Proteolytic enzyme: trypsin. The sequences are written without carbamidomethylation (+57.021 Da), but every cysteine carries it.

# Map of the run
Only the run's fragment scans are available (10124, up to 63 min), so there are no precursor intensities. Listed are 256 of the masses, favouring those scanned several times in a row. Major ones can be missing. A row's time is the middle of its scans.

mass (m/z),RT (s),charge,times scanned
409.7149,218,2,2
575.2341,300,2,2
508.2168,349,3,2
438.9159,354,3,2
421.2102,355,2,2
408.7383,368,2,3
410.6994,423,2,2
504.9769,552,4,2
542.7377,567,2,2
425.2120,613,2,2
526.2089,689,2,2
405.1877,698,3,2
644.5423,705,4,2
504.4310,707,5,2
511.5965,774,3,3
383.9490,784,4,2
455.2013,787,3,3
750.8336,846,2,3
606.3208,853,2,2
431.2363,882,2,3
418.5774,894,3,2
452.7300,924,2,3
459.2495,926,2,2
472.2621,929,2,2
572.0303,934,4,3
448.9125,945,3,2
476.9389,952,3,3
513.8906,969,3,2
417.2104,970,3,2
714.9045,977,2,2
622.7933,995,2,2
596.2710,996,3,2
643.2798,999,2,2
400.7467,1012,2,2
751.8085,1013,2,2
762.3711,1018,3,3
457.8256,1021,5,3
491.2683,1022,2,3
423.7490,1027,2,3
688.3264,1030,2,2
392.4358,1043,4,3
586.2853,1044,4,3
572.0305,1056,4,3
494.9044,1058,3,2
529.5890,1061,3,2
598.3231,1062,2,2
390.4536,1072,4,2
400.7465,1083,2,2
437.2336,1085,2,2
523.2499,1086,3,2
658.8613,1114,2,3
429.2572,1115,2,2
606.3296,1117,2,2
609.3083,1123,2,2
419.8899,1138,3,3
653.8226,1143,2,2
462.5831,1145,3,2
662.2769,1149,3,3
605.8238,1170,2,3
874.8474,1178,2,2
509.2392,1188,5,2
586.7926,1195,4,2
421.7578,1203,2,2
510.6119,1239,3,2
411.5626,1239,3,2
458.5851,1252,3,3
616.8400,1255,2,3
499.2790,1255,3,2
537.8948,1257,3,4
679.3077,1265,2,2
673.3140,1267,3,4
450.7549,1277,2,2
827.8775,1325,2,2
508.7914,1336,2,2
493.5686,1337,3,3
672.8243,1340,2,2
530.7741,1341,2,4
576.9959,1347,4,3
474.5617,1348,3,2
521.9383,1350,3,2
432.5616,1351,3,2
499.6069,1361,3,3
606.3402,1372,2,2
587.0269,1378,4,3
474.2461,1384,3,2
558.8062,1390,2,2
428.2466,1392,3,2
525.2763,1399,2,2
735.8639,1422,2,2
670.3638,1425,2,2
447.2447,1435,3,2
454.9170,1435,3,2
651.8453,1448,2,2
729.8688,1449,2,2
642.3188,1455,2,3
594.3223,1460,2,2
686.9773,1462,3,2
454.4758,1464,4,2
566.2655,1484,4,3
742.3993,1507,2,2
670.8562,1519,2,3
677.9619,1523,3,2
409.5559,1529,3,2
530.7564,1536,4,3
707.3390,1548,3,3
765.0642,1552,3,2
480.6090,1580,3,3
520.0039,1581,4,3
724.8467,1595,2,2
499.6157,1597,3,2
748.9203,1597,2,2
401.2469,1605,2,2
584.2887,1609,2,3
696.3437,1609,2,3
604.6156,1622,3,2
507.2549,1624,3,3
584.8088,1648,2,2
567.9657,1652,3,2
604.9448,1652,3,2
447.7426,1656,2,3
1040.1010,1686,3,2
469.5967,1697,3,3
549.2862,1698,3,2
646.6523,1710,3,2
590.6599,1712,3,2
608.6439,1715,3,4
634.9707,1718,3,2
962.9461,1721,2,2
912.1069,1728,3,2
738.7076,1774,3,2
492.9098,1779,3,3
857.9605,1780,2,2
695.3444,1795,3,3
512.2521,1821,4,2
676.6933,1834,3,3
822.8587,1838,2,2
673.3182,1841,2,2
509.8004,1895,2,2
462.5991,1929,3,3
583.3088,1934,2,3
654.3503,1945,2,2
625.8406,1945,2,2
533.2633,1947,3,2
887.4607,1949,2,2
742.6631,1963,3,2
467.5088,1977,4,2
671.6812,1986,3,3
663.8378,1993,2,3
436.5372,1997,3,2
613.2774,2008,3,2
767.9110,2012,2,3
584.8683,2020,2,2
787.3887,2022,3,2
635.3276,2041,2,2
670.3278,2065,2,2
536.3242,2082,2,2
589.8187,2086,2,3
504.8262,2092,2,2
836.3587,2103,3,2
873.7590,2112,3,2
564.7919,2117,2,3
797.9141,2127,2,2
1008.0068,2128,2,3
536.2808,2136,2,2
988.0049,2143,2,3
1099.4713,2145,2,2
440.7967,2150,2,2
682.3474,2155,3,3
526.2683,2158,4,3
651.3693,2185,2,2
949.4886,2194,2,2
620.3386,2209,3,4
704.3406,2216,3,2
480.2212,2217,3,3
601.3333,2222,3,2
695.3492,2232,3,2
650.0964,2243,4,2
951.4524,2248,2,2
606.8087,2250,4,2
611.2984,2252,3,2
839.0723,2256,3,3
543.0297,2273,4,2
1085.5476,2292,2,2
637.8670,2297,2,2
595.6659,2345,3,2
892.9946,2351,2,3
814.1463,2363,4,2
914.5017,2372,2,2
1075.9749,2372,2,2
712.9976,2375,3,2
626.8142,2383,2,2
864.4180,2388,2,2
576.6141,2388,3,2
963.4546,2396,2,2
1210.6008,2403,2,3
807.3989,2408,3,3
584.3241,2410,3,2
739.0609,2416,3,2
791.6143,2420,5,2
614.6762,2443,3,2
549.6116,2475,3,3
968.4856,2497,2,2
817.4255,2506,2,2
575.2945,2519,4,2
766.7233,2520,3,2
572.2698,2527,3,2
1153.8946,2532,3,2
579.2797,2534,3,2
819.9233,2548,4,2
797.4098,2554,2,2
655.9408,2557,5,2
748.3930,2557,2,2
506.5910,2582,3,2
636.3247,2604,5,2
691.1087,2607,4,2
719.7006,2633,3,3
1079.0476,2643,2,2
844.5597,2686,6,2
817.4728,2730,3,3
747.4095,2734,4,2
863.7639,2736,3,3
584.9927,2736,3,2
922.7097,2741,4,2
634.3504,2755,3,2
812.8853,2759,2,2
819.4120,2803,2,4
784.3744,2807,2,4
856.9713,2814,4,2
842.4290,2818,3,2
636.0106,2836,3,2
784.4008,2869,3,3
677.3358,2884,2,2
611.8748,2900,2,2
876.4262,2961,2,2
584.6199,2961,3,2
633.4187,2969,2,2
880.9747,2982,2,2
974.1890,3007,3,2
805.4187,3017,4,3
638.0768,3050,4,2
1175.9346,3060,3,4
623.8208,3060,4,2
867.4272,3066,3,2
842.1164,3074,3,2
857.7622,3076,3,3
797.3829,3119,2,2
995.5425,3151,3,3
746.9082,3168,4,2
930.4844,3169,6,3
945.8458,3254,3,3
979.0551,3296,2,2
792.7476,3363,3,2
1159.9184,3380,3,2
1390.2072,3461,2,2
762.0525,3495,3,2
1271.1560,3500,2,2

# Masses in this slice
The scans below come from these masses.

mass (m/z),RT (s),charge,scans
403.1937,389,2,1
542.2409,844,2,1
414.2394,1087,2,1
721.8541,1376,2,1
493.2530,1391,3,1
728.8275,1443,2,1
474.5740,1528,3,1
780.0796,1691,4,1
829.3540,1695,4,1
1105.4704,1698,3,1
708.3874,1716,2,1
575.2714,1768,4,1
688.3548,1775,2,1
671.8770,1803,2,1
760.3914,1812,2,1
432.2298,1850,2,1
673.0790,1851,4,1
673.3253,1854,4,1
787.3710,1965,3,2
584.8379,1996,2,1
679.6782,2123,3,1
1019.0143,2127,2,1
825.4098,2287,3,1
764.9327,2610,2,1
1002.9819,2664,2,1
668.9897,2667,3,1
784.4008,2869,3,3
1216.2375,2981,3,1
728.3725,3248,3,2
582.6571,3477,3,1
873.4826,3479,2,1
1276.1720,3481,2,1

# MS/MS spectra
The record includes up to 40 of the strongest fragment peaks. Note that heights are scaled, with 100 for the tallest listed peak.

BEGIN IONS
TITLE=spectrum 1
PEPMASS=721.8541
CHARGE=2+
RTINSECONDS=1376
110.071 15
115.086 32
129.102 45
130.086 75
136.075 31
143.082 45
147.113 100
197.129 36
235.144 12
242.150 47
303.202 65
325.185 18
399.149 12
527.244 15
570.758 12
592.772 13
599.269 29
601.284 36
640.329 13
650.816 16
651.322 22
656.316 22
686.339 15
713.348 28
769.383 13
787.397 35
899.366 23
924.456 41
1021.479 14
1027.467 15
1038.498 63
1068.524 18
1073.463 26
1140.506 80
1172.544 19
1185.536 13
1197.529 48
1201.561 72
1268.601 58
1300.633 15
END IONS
Putative peptide: AAVYNHFISDGVK, carrying a sodium ion in place of a proton (+21.982 Da) at an undetermined site, 0.90
Ions assigned: 110.071 imm H, 115.086 a2, 129.102 y1-H2O, 130.086 y1-NH3, 136.075 imm Y, 143.082 b2, 147.113 y1, 242.150 b3, 303.202 y3, 527.244 y5, 570.758 b10++, 592.772 y10-NH3++, 599.269 b11++, 601.284 y10++, 640.329 y6, 650.816 y11++, 651.322 y11++ isotope, 656.316 b6, 686.339 y12++, 713.348 p-NH3++, 769.383 y7-H2O, 787.397 y7, 924.456 y8, 1021.479 y9-NH3, 1038.498 y9, 1140.506 b10, 1197.529 b11, 1201.561 y10, 1300.633 y11

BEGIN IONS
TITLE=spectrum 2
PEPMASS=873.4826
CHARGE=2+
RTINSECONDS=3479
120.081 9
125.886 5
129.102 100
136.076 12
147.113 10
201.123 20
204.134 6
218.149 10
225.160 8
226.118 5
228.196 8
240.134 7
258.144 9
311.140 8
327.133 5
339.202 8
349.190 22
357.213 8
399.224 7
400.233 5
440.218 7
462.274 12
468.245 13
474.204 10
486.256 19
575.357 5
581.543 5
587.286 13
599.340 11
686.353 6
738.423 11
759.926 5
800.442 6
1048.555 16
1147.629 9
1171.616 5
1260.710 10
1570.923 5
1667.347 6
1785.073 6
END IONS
Putative peptide: DLKELVFYYLIMAK, 0.99
Ions assigned: 120.081 imm F, 129.102 y1-H2O, 136.076 imm Y, 147.113 y1, 201.123 a2, 218.149 y2, 240.134 KE-H2O internal, 258.144 KE internal, 311.140 FY internal, 327.133 YY internal, 339.202 b3-H2O, 349.190 y3, 357.213 b3, 440.218 YYL internal, 462.274 y4, 468.245 b4-H2O, 474.204 FYY internal, 486.256 b4, 575.357 y5, 587.286 FYYL internal, 599.340 b5, 738.423 y6, 1048.555 y8, 1147.629 y9, 1171.616 b9, 1260.710 y10

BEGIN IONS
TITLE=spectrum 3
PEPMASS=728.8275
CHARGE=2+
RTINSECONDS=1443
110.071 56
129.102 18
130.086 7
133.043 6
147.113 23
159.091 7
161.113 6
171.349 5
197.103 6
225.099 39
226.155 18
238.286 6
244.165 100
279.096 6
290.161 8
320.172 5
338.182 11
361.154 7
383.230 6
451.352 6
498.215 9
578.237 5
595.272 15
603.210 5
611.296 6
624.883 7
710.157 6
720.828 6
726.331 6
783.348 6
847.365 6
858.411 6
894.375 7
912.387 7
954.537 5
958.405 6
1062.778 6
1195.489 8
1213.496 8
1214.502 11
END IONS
Putative peptide: HSICIN(+0.98)GEWDPK, 0.98
Ions assigned: 110.071 imm H, 129.102 y1-H2O, 130.086 y1-NH3, 133.043 imm C(cam), 147.113 y1, 159.091 imm W, 197.103 a2, 225.099 b2, 226.155 y2-H2O, 244.165 y2, 320.172 b3-H2O, 338.182 b3, 361.154 SIC internal, 498.215 b4, 611.296 b5, 726.331 b6, 783.348 b7, 894.375 b8-H2O, 912.387 b8, 1195.489 b10-H2O, 1213.496 b10, 1214.502 b10 isotope

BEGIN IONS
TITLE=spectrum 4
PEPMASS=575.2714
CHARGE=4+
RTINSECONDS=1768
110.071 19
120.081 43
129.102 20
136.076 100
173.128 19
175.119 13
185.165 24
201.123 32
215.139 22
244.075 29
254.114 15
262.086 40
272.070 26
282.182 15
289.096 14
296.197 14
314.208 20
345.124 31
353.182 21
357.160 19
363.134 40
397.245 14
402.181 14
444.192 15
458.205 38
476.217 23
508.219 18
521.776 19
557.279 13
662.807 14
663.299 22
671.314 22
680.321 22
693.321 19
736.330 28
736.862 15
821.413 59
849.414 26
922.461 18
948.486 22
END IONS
Putative peptide: QCIFNYLENGHTPYREEK, 0.90
Ions assigned: 110.071 imm H, 120.081 imm F, 129.102 y1-H2O, 136.076 imm Y, 272.070 b2-NH3, 289.096 b2, 402.181 b3, 663.299 b5, 671.314 y11-H2O++, 680.321 y11++, 736.862 y12++, 821.413 y6, 922.461 y7

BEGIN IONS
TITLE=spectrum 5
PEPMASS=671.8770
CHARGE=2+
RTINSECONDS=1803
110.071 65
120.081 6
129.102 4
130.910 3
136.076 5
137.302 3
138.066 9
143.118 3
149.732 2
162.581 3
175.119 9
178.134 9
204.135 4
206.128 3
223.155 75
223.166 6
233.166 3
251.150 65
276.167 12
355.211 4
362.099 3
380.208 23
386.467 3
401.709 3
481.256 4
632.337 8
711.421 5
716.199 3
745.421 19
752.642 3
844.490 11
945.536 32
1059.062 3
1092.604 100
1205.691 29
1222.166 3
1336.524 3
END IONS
Putative peptide: HLFTVLVQETR, 0.99
Ions assigned: 110.071 imm H, 120.081 imm F, 175.119 y1, 223.155 a2, 251.150 b2, 276.167 y2, 380.208 b3-H2O, 481.256 b4-H2O, 632.337 y5, 711.421 b6, 745.421 y6, 844.490 y7, 945.536 y8, 1092.604 y9, 1205.691 y10

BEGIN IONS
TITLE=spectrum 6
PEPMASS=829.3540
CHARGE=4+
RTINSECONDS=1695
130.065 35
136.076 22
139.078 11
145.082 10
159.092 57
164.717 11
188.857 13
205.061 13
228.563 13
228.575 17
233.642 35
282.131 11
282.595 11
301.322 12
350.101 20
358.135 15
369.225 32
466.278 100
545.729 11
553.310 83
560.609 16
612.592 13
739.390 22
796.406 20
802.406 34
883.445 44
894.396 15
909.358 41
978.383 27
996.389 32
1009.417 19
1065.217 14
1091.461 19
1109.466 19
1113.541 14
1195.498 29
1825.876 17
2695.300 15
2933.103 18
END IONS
Putative peptide: VHCYEGYSLQNDQNTMTCTESGWSPPPR, 0.90
Ions assigned: 136.076 imm Y, 159.092 imm W, 233.642 y4++, 358.135 QND internal, 369.225 y3, 466.278 y4, 553.310 y5, 739.390 y6, 796.406 y7, 883.445 y8, 909.358 b7, 978.383 b8-H2O, 996.389 b8, 1091.461 b9-H2O, 1109.466 b9, 1113.541 y10

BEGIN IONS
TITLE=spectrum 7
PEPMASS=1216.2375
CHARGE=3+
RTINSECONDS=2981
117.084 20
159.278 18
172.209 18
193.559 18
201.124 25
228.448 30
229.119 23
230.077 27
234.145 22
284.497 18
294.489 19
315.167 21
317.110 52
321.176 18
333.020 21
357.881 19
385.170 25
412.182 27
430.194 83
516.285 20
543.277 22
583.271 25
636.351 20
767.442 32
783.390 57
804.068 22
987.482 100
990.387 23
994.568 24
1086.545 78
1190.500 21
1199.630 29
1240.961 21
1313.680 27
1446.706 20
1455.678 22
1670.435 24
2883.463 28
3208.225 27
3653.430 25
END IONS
Putative peptide: LSNDIMGSYDEM(+15.99)KLDYTNNLNIVGFSLDFSSK, 0.65; else LSNDIM(+15.99)GSYDEMKLDYTNNLNIVGFSLDFSSK, 0.25
Ions assigned for the leading candidate: 201.124 b2, 229.119 DI internal, 230.077 ND internal, 234.145 y2, 315.167 b3, 317.110 SND internal, 321.176 y3, 412.182 b4-H2O, 430.194 b4, 543.277 b5, 583.271 y5, 783.390 y7, 987.482 y9, 1086.545 y10, 1199.630 y11, 1313.680 y12

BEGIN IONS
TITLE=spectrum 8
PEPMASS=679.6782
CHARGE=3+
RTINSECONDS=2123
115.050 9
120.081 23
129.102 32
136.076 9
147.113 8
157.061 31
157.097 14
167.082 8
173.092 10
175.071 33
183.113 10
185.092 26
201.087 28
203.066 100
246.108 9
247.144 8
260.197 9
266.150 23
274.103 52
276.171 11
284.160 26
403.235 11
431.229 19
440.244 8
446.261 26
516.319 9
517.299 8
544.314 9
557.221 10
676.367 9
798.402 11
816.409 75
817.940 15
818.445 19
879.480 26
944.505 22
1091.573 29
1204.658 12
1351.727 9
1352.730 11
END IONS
Putative peptide: SDAEPSVFLFKPSDEQLK, 0.99
Ions assigned: 120.081 imm F, 129.102 y1-H2O, 147.113 y1, 157.097 PS-CO internal, 167.082 PS-H2O internal, 173.092 AE-CO internal, 175.071 a2, 185.092 PS internal, 201.087 AE internal, 203.066 b2, 246.108 a3, 247.144 VF internal, 260.197 y2, 266.150 PSV-H2O internal, 274.103 b3, 276.171 FK internal, 284.160 PSV internal, 431.229 PSVF internal, 517.299 y4, 544.314 PSVFL internal, 557.221 PSDEQ internal, 676.367 y11++, 798.402 y7-H2O, 816.409 y7, 817.940 y14++, 818.445 y14++ isotope, 944.505 y8, 1091.573 y9, 1204.658 y10, 1351.727 y11, 1352.730 y11 isotope

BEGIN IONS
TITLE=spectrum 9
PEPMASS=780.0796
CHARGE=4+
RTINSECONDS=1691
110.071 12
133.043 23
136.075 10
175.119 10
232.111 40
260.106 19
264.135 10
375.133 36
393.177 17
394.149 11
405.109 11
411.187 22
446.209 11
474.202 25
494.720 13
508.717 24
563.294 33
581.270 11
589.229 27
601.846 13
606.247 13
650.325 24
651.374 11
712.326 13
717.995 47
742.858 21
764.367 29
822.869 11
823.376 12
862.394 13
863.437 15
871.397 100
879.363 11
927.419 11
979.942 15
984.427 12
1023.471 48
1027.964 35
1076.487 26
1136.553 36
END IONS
Putative peptide: CVDVDECSPPSEPCGPGHLCVNSPGSFR with an M+1 precursor, 0.99
Ions assigned: 110.071 imm H, 133.043 a1, 175.119 y1, 232.111 a2, 260.106 b2, 375.133 b3, 405.109 DEC internal, 411.187 PPSE internal, 446.209 a4, 474.202 b4, 563.294 y5, 581.270 y16+++, 589.229 b5, 606.247 PCGPGH internal, 650.325 y6, 717.995 y20+++, 742.858 y14++, 764.367 y7, 822.869 y15++, 823.376 y15++ isotope, 862.394 y16-H2O++, 863.437 y8, 871.397 y16++, 1023.471 y9, 1027.964 y19++, 1076.487 y20++, 1136.553 y10

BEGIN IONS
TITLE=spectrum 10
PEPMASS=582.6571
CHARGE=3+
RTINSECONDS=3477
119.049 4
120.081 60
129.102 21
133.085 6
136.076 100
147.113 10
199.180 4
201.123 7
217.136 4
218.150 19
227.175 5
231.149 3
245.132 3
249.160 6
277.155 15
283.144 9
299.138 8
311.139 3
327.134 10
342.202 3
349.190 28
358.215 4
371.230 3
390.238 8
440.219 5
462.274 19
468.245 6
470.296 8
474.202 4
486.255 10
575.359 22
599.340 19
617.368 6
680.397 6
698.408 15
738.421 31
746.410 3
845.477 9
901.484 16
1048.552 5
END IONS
Same neutral mass as scan 2, at another charge and at about the same time. Shared peaks include that scan's b5, y1, y2, y3, y4, y5, y6 and y8.
Putative peptide: DLKELVFYYLIMAK, 0.99
Ions assigned: 120.081 imm F, 129.102 y1-H2O, 136.076 imm Y, 147.113 y1, 199.180 LI-CO internal, 201.123 a2, 217.136 IM-CO internal, 218.150 y2, 227.175 LI internal, 245.132 IM internal, 249.160 YL-CO internal, 277.155 YL internal, 283.144 FY-CO internal, 299.138 YY-CO internal, 311.139 FY internal, 327.134 YY internal, 342.202 ELV internal, 349.190 y3, 358.215 LIM internal, 371.230 LKE internal, 390.238 YLI internal, 440.219 YYL internal, 462.274 y4, 468.245 b4-H2O, 470.296 KELV internal, 474.202 FYY internal, 486.255 b4, 575.359 y5, 599.340 b5, 680.397 b6-H2O, 698.408 b6, 738.421 y6, 845.477 b7, 901.484 y7, 1048.552 y8

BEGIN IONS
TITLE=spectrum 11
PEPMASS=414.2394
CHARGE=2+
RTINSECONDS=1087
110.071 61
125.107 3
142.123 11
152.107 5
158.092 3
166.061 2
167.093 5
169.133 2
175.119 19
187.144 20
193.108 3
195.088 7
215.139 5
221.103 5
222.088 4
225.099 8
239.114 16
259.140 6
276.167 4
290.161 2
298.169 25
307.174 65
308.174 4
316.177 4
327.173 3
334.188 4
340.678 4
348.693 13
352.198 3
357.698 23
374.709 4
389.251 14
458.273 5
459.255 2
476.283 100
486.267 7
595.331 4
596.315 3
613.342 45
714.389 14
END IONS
Putative peptide: LTHSLTR, 0.99
Ions assigned: 110.071 imm H, 158.092 y1-NH3, 175.119 y1, 187.144 a2, 215.139 b2, 221.103 TH-H2O internal, 225.099 HS internal, 239.114 TH internal, 259.140 y2-NH3, 276.167 y2, 298.169 y5-H2O++, 307.174 y5++, 334.188 b3-H2O, 348.693 y6-H2O++, 352.198 b3, 357.698 y6++, 389.251 y3, 458.273 y4-H2O, 459.255 y4-NH3, 476.283 y4, 595.331 y5-H2O, 596.315 y5-NH3, 613.342 y5, 714.389 y6

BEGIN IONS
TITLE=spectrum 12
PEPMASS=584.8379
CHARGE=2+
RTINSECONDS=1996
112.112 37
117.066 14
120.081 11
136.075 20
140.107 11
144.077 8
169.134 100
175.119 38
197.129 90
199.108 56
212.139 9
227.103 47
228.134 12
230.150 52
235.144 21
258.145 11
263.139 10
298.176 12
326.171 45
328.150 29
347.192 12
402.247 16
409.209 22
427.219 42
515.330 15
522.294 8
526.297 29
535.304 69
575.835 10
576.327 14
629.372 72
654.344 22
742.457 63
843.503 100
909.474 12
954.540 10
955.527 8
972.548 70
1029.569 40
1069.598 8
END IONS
Putative peptide: unknown

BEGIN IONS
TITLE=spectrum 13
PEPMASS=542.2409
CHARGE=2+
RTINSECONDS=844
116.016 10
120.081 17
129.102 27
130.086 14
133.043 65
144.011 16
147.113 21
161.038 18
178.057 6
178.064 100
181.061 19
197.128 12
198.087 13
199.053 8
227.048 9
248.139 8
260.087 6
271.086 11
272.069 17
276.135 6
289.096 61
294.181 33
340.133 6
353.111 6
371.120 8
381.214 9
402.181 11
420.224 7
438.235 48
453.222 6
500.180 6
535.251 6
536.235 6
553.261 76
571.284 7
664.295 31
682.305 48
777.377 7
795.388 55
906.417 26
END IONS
Putative peptide: CQLEN(+0.98)GSFK, 0.99
Ions assigned: 120.081 imm F, 129.102 y1-H2O, 130.086 y1-NH3, 133.043 a1, 147.113 y1, 260.087 N(+0.98)GS internal, 271.086 b2-H2O, 272.069 b2-NH3, 289.096 b2, 294.181 y2, 381.214 y3, 402.181 b3, 420.224 y4-H2O, 438.235 y4, 453.222 y8-H2O++, 535.251 y5-H2O, 536.235 y5-NH3, 553.261 y5, 664.295 y6-H2O, 682.305 y6, 777.377 y7-H2O, 795.388 y7, 906.417 y8-NH3

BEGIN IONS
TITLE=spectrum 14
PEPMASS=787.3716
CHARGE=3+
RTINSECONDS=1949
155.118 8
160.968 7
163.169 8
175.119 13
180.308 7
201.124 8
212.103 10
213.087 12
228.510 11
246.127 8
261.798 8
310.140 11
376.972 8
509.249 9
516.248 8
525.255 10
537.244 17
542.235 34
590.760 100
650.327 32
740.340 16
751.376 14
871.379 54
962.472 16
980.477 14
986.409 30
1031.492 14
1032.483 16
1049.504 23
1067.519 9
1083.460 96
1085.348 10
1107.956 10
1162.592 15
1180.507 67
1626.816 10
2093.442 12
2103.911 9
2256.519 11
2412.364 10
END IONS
Putative peptide: LDGNHITQTSLPPDMYECLR, 0.99
Ions assigned: 175.119 y1, 201.124 a2, 213.087 PD internal, 310.140 PPD internal, 509.249 a5, 525.255 b10-H2O++, 537.244 b5, 542.235 y8++, 590.760 y9++, 650.327 b6, 740.340 y5, 751.376 b7, 871.379 y6, 962.472 b9-H2O, 980.477 b9, 986.409 y7, 1049.504 b10-H2O, 1067.519 b10, 1083.460 y8, 1162.592 b11-H2O, 1180.507 y9

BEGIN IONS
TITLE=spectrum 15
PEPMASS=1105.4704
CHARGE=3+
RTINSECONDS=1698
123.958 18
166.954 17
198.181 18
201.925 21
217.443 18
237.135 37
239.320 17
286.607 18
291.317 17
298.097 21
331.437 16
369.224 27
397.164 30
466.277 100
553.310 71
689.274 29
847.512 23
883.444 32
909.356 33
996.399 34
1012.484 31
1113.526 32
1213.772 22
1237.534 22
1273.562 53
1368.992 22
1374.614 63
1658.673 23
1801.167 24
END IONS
Same neutral mass as scan 6, at another charge and at about the same time. The peaks in common include that scan's b7, b8, y3, y4, y5, y8 and y10.
Putative peptide: VHCYEGYSLQNDQNTMTCTESGWSPPPR, 0.99
Ions assigned: 237.135 b2, 298.097 HC internal, 369.224 y3, 397.164 b3, 466.277 y4, 553.310 y5, 689.274 b5, 883.444 y8, 909.356 b7, 996.399 b8, 1012.484 y9, 1113.526 y10, 1237.534 b10, 1273.562 y11, 1374.614 y12

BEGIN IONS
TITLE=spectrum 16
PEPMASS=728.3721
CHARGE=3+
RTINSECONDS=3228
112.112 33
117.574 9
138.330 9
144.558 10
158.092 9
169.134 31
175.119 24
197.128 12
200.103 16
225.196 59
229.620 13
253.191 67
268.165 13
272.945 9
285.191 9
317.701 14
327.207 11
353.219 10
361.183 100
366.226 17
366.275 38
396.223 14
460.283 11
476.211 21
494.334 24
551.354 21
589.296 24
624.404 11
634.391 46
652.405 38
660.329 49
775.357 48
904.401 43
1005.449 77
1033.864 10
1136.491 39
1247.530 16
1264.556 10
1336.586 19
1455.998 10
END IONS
Putative peptide: (+26.02)-ILLQGTPVAQMTEDAIDGER, 0.90
Ions assigned: 112.112 a1, 158.092 y1-NH3, 169.134 PV-CO internal, 175.119 y1, 197.128 PV internal, 200.103 AQ internal, 225.196 a2, 253.191 b2, 268.165 PVA internal, 361.183 y3, 366.275 b3, 396.223 PVAQ internal, 476.211 y4, 494.334 b4, 551.354 b5, 589.296 y5, 624.404 a6, 634.391 b6-H2O, 652.405 b6, 660.329 y6, 775.357 y7, 904.401 y8, 1005.449 y9, 1136.491 y10, 1247.530 y11-NH3, 1264.556 y11

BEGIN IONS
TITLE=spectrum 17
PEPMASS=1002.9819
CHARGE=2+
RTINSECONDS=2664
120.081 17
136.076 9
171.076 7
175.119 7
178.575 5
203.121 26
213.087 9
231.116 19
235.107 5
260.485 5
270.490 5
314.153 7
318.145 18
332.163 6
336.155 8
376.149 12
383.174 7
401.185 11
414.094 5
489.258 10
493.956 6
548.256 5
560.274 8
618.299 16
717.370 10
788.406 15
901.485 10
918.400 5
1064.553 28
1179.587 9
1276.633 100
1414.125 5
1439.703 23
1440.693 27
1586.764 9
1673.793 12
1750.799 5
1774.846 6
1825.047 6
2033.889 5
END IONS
Putative peptide: MVTSFYPDYIAVEWQR, 0.99
Ions assigned: 120.081 imm F, 136.076 imm Y, 175.119 y1, 203.121 a2, 213.087 PD internal, 231.116 b2, 235.107 SF internal, 314.153 b3-H2O, 318.145 TSF-H2O internal, 332.163 b3, 336.155 TSF internal, 376.149 YPD internal, 401.185 b4-H2O, 489.258 y3, 548.256 b5-H2O, 560.274 PDYIA internal, 618.299 y4, 717.370 y5, 788.406 y6, 901.485 y7, 1064.553 y8, 1179.587 y9, 1276.633 y10, 1439.703 y11, 1586.764 y12, 1673.793 y13, 1774.846 y14

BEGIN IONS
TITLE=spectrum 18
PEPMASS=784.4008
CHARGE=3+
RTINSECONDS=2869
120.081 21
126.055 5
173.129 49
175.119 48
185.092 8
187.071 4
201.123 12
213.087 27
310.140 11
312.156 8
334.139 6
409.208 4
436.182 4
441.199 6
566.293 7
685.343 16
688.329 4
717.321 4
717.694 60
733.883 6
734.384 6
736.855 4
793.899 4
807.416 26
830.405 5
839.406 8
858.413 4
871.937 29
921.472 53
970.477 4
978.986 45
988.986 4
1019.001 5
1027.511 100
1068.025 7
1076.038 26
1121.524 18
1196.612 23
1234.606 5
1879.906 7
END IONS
Putative peptide: SLPPDVEFNRPFLCILYDR, 0.99
Ions assigned: 120.081 imm F, 173.129 a2, 175.119 y1, 185.092 PD-CO internal, 201.123 b2, 213.087 PD internal, 310.140 PPD internal, 312.156 PDV internal, 409.208 PPDV internal, 436.182 y3-NH3, 441.199 PDVE internal, 566.293 y4, 685.343 y16+++, 717.694 y17+++, 733.883 y11++, 734.384 y11++ isotope, 807.416 y12++, 839.406 y6, 871.937 y13++, 921.472 y14++, 970.477 y15-NH3++, 978.986 y15++, 1019.001 y16-NH3++, 1027.511 y16++, 1076.038 y17++, 1196.612 y9

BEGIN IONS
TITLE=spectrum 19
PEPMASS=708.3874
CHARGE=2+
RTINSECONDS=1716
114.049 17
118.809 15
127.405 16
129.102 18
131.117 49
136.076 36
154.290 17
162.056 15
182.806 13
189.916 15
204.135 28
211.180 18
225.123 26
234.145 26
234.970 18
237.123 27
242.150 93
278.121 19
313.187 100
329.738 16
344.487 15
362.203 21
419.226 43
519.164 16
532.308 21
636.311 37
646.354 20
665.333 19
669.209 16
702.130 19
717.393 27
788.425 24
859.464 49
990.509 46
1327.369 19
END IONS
Putative peptide: IQALMAAANIGQSK, 0.99
Ions assigned: 129.102 y1-H2O, 225.123 b2-NH3, 234.145 y2, 242.150 b2, 313.187 b3, 362.203 y3, 419.226 y4, 532.308 y5, 646.354 y6, 717.393 y7, 788.425 y8, 859.464 y9, 990.509 y10

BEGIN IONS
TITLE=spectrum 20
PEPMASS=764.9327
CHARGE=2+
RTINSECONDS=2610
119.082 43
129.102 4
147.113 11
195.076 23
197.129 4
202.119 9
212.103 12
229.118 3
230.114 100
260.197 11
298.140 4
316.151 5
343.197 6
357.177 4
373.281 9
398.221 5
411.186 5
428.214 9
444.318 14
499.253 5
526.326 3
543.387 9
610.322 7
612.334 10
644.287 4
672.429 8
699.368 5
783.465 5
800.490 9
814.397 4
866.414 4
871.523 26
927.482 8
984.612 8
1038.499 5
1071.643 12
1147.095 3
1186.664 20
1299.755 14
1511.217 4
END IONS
Putative peptide: TQLDSLAQEVALLK, 0.99
Ions assigned: 129.102 y1-H2O, 147.113 y1, 202.119 a2, 212.103 b2-H2O, 229.118 LD internal, 230.114 b2, 260.197 y2, 298.140 LDS-H2O internal, 316.151 LDS internal, 343.197 b3, 357.177 QLD internal, 373.281 y3, 428.214 AQEV internal, 444.318 y4, 543.387 y5, 672.429 y6, 783.465 y7-NH3, 800.490 y7, 871.523 y8, 984.612 y9, 1071.643 y10, 1186.664 y11, 1299.755 y12

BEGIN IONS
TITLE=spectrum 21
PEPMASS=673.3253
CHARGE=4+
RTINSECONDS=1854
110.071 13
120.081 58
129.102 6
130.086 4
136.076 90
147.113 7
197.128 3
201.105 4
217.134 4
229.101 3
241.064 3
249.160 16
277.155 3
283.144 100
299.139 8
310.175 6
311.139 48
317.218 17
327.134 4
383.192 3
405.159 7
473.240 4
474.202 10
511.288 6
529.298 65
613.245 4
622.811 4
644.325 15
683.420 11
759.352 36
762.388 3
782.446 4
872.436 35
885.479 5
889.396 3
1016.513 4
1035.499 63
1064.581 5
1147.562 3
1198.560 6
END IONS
Putative peptide: CPFPSRPDN(+0.98)GFVNHPANPVLYYK, 0.30; else CPFPSRPDNGFVN(+0.98)HPANPVLYYK, 0.05
Ions assigned for the leading candidate: 110.071 imm H, 120.081 imm F, 129.102 y1-H2O, 130.086 y1-NH3, 136.076 imm Y, 147.113 y1, 310.175 y2, 405.159 b3, 473.240 y3, 782.446 y6, 889.396 b16-NH3++, 1064.581 y9

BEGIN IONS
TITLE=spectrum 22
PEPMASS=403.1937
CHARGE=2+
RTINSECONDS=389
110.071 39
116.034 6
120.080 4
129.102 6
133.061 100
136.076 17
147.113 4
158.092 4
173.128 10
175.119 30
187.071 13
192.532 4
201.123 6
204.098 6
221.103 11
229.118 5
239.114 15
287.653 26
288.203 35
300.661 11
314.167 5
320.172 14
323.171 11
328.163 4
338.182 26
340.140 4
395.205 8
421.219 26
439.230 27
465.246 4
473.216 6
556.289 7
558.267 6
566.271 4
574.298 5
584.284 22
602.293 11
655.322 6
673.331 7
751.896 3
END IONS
Putative peptide: SLHTYAN, 0.98
Ions assigned: 110.071 imm H, 116.034 y1-NH3, 133.061 y1, 136.076 imm Y, 173.128 a2, 187.071 y2-NH3, 201.123 b2, 204.098 y2, 221.103 HT-H2O internal, 239.114 HT internal, 320.172 b3-H2O, 328.163 b6-H2O++, 338.182 b3, 421.219 b4-H2O, 439.230 b4, 473.216 HTYA internal, 574.298 a5, 584.284 b5-H2O, 602.293 b5, 655.322 b6-H2O, 673.331 b6

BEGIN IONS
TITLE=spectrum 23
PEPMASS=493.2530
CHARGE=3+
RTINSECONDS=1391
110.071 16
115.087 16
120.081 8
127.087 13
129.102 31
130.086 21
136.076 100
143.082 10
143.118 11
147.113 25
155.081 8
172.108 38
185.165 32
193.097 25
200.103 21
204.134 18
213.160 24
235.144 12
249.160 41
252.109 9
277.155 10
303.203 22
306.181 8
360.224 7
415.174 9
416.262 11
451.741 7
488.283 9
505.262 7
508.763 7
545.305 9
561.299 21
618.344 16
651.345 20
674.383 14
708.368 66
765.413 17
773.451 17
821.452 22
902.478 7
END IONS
Putative peptide: no reliable match

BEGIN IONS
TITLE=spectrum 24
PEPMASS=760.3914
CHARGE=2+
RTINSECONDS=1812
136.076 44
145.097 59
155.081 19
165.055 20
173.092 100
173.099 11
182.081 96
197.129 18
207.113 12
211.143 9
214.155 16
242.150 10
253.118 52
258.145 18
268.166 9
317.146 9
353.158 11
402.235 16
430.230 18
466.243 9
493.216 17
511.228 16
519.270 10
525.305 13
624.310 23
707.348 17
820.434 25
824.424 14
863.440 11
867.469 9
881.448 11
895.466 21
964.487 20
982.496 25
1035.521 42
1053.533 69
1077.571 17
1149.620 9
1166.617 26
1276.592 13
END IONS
Putative peptide: ATSGLLGSHASAITAY, 0.99
Ions assigned: 136.076 imm Y, 145.097 a2, 155.081 b2-H2O, 173.092 b2, 182.081 y1, 253.118 y2, 258.145 SGL internal, 317.146 b4, 353.158 GSHA internal, 402.235 a5, 430.230 b5, 525.305 b6-H2O, 824.424 b9, 867.469 a10, 895.466 b10, 964.487 b11-H2O, 982.496 b11, 1035.521 b12-H2O, 1053.533 b12, 1166.617 b13

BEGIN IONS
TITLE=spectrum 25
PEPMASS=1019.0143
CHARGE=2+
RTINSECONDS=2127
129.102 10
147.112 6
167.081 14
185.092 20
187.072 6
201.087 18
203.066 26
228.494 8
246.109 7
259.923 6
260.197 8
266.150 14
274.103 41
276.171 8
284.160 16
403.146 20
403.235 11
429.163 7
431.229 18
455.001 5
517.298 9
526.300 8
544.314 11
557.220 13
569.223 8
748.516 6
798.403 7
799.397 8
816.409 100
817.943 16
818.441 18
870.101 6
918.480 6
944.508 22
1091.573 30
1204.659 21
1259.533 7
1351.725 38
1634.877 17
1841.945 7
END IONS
The same neutral mass as scan 8, in a different charge state and at about the same time. Recurring here: that scan's y2, y4, y7, y8, y9, y10, y11 and y14++.
Putative peptide: SDAEPSVFLFKPSDEQLK, 0.99
Ions assigned: 129.102 y1-H2O, 147.112 y1, 167.081 PS-H2O internal, 185.092 PS internal, 187.072 DA internal, 201.087 AE internal, 203.066 b2, 246.109 a3, 260.197 y2, 266.150 PSV-H2O internal, 274.103 b3, 276.171 FK internal, 284.160 PSV internal, 403.146 b4, 429.163 PSDE internal, 431.229 PSVF internal, 517.298 y4, 544.314 PSVFL internal, 557.220 PSDEQ internal, 569.223 b6-H2O, 798.403 y7-H2O, 816.409 y7, 817.943 y14++, 818.441 y14++ isotope, 944.508 y8, 1091.573 y9, 1204.659 y10, 1351.725 y11, 1634.877 y14

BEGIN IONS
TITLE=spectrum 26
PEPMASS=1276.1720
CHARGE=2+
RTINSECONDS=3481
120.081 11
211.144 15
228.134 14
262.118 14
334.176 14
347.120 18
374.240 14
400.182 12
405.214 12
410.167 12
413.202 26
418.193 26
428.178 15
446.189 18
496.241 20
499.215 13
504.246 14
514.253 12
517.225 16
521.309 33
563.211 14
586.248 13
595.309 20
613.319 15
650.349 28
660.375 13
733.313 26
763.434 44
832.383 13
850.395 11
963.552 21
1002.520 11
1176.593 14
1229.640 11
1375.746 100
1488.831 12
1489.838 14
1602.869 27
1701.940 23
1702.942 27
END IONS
Putative peptide: SSDGVASFVVNLPSEVTVLEFNIK, 0.99
Ions assigned: 120.081 imm F, 211.144 LP internal, 228.134 NL internal, 262.118 FN internal, 334.176 SFV internal, 347.120 b4, 374.240 y3, 405.214 VASF internal, 413.202 PSEV internal, 418.193 a5, 428.178 b5-H2O, 446.189 b5, 499.215 b6-H2O, 504.246 LEFN internal, 514.253 PSEVT internal, 517.225 b6, 521.309 y4, 586.248 b7-H2O, 613.319 PSEVTV internal, 650.349 y5, 733.313 b8-H2O, 763.434 y6, 832.383 b9-H2O, 850.395 b9, 963.552 y8, 1176.593 b12, 1375.746 y12, 1488.831 y13, 1489.838 y13 isotope, 1602.869 y14, 1701.940 y15, 1702.942 y15 isotope

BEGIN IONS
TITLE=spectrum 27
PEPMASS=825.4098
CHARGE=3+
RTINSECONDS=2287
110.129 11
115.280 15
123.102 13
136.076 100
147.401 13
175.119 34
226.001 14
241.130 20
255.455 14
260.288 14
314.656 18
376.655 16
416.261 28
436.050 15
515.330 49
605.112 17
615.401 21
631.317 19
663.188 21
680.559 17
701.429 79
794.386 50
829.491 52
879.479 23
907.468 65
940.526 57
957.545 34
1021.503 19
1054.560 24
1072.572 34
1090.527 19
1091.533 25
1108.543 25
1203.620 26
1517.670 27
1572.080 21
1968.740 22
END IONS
Putative peptide: TRPEFYLNSYMDQQSVVGAIR, 0.99
Ions assigned: 136.076 imm Y, 175.119 y1, 241.130 b2-NH3, 416.261 y4, 515.330 y5, 631.317 b5, 701.429 y7, 794.386 b6, 829.491 y8, 907.468 b7, 940.526 y9-NH3, 957.545 y9, 1021.503 b8, 1054.560 y10-H2O, 1072.572 y10, 1090.527 b9-H2O, 1091.533 b9-H2O isotope, 1108.543 b9, 1203.620 y11, 1517.670 b12

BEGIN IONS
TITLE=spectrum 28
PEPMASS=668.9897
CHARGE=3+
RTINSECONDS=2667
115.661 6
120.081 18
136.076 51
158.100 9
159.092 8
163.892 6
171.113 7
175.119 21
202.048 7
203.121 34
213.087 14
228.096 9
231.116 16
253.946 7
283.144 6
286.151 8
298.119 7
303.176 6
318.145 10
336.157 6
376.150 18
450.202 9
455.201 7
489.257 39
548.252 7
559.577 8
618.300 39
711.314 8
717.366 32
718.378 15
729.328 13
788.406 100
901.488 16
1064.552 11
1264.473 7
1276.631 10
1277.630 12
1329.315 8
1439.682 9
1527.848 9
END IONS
Same neutral mass as scan 17, at another charge and at about the same time. Shared peaks include scan 17's y1, y3, y4, y5, y6, y7, y8 and y10.
Putative peptide: MVTSFYPDYIAVEWQR, 0.99
Ions assigned: 120.081 imm F, 136.076 imm Y, 159.092 imm W, 171.113 AV internal, 175.119 y1, 203.121 a2, 213.087 PD internal, 231.116 b2, 286.151 y2-NH3, 303.176 y2, 318.145 TSF-H2O internal, 336.157 TSF internal, 376.150 YPD internal, 489.257 y3, 548.252 b5-H2O, 618.300 y4, 711.314 b6-H2O, 717.366 y5, 729.328 b6, 788.406 y6, 901.488 y7, 1064.552 y8, 1276.631 y10, 1277.630 y10 isotope

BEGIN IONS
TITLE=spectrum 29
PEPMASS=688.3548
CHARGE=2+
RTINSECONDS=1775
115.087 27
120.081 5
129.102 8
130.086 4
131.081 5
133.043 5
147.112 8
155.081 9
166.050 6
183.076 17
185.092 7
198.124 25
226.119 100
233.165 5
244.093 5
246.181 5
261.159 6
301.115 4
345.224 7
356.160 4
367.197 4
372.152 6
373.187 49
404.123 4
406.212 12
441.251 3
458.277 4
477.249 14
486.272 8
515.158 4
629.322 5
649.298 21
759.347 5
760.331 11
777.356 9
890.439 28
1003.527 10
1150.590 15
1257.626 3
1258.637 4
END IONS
Putative peptide: (+26.02)-AQFILQGDACVK, 0.85
Ions assigned: 120.081 imm F, 129.102 y1-H2O, 130.086 y1-NH3, 133.043 imm C(cam), 147.112 y1, 198.124 a2, 226.119 b2, 233.165 FI-CO internal, 244.093 GDA internal, 246.181 y2, 261.159 FI internal, 301.115 QGD internal, 356.160 b3-NH3, 372.152 QGDA internal, 373.187 b3, 404.123 GDAC internal, 406.212 y3, 458.277 a4, 477.249 y4, 486.272 b4, 649.298 y6, 759.347 y7-H2O, 760.331 y7-NH3, 777.356 y7, 890.439 y8, 1003.527 y9, 1150.590 y10

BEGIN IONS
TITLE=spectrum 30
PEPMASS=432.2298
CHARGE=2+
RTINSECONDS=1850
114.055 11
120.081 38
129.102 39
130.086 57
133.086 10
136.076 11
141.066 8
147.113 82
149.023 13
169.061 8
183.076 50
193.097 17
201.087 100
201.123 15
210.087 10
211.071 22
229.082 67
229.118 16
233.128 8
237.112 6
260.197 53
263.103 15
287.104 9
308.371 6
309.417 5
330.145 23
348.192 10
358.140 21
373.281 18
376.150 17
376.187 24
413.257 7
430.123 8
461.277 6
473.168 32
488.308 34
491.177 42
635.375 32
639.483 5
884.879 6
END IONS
Putative peptide: YDPDILK, 0.60
Ions assigned: 129.102 y1-H2O, 130.086 y1-NH3, 136.076 imm Y, 147.113 y1, 260.197 y2, 358.140 b3-H2O, 373.281 y3, 376.150 b3, 473.168 b4-H2O, 488.308 y4, 491.177 b4

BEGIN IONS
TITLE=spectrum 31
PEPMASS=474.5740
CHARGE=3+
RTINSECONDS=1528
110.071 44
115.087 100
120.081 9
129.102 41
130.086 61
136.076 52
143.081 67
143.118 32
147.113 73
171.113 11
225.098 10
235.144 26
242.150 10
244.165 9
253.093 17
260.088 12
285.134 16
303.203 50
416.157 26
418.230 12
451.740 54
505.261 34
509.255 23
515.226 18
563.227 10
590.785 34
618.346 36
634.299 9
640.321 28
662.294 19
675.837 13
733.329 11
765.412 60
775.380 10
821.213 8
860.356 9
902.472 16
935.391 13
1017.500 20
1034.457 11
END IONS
Relative to scan 1, this peptide measures about 20.99 Da lighter. The peaks in common include scan 1's b2, b3, y1 and y3. Shifted by that mass, divided by the ion's charge: that scan's y9 to 1017.500, y10++ to 590.785, y11++ to 640.321, y12++ to 675.837.
Putative peptide: AAVYN(+0.98)HFISDGVK, 0.99
Ions assigned: 110.071 imm H, 115.087 a2, 120.081 imm F, 129.102 y1-H2O, 130.086 y1-NH3, 136.076 imm Y, 143.081 b2, 143.118 AV-CO internal, 147.113 y1, 171.113 AV internal, 225.098 N(+0.98)H-CO internal, 242.150 b3, 253.093 N(+0.98)H internal, 260.088 SDG internal, 285.134 HF internal, 303.203 y3, 416.157 YN(+0.98)H internal, 418.230 y4, 451.740 y8++, 505.261 y5, 509.255 y9++, 515.226 VYN(+0.98)H internal, 563.227 YN(+0.98)HF internal, 590.785 y10++, 618.346 y6, 640.321 y11++, 675.837 y12++, 765.412 y7, 902.472 y8, 1017.500 y9

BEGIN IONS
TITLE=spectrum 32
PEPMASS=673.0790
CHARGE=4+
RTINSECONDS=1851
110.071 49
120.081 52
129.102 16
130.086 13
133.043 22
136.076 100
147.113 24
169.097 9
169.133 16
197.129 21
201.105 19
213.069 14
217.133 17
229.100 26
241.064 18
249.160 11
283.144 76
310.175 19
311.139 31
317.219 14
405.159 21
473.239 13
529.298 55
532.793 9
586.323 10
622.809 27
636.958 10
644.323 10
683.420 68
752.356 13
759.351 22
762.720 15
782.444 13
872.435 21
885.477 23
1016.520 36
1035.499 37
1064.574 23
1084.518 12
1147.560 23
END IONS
Putative peptide: CPFPSRPDNGFVNHPANPVLYYK, 0.90
Ions assigned: 110.071 imm H, 120.081 imm F, 129.102 y1-H2O, 130.086 y1-NH3, 133.043 a1, 136.076 imm Y, 147.113 y1, 310.175 y2, 405.159 b3, 473.239 y3, 532.793 y9++, 586.323 y4, 782.444 y6, 1064.574 y9
Further peaks fit a co-eluting peptide: FYYIDDPDGLK [z=2] - 311.139 b2, 317.219 y3, 529.298 y5, 644.323 y6, 759.351 y7, 872.435 y8, 1035.499 y9

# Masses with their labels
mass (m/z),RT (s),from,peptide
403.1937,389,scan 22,SLHTYAN
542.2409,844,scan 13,CQLEN(+0.98)GSFK
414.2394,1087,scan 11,LTHSLTR
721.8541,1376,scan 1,AAVYNHFISDGVK + a sodium ion in place of a proton (+21.982 Da) (site open)
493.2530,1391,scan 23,not assigned
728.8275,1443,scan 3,HSICIN(+0.98)GEWDPK
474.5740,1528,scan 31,AAVYN(+0.98)HFISDGVK
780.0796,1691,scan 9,CVDVDECSPPSEPCGPGHLCVNSPGSFR with an M+1 precursor
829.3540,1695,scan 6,VHCYEGYSLQNDQNTMTCTESGWSPPPR
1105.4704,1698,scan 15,VHCYEGYSLQNDQNTMTCTESGWSPPPR
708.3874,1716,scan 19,IQALMAAANIGQSK
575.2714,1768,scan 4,QCIFNYLENGHTPYREEK
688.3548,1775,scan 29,(+26.02)-AQFILQGDACVK
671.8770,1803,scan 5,HLFTVLVQETR
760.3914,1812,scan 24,ATSGLLGSHASAITAY
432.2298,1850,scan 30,YDPDILK (uncertain)
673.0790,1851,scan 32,CPFPSRPDNGFVNHPANPVLYYK
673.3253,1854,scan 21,CPFPSRPDN(+0.98)GFVNHPANPVLYYK (only a guess)
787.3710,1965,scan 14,LDGNHITQTSLPPDMYECLR
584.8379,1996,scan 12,not assigned
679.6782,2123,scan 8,SDAEPSVFLFKPSDEQLK
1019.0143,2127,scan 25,SDAEPSVFLFKPSDEQLK
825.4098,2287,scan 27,TRPEFYLNSYMDQQSVVGAIR
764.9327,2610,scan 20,TQLDSLAQEVALLK
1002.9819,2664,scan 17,MVTSFYPDYIAVEWQR
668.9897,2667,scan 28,MVTSFYPDYIAVEWQR
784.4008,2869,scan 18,SLPPDVEFNRPFLCILYDR
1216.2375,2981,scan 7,LSNDIMGSYDEM(+15.99)KLDYTNNLNIVGFSLDFSSK (site uncertain)
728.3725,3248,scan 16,(+26.02)-ILLQGTPVAQMTEDAIDGER
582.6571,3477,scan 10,DLKELVFYYLIMAK
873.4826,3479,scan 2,DLKELVFYYLIMAK
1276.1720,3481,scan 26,SSDGVASFVVNLPSEVTVLEFNIK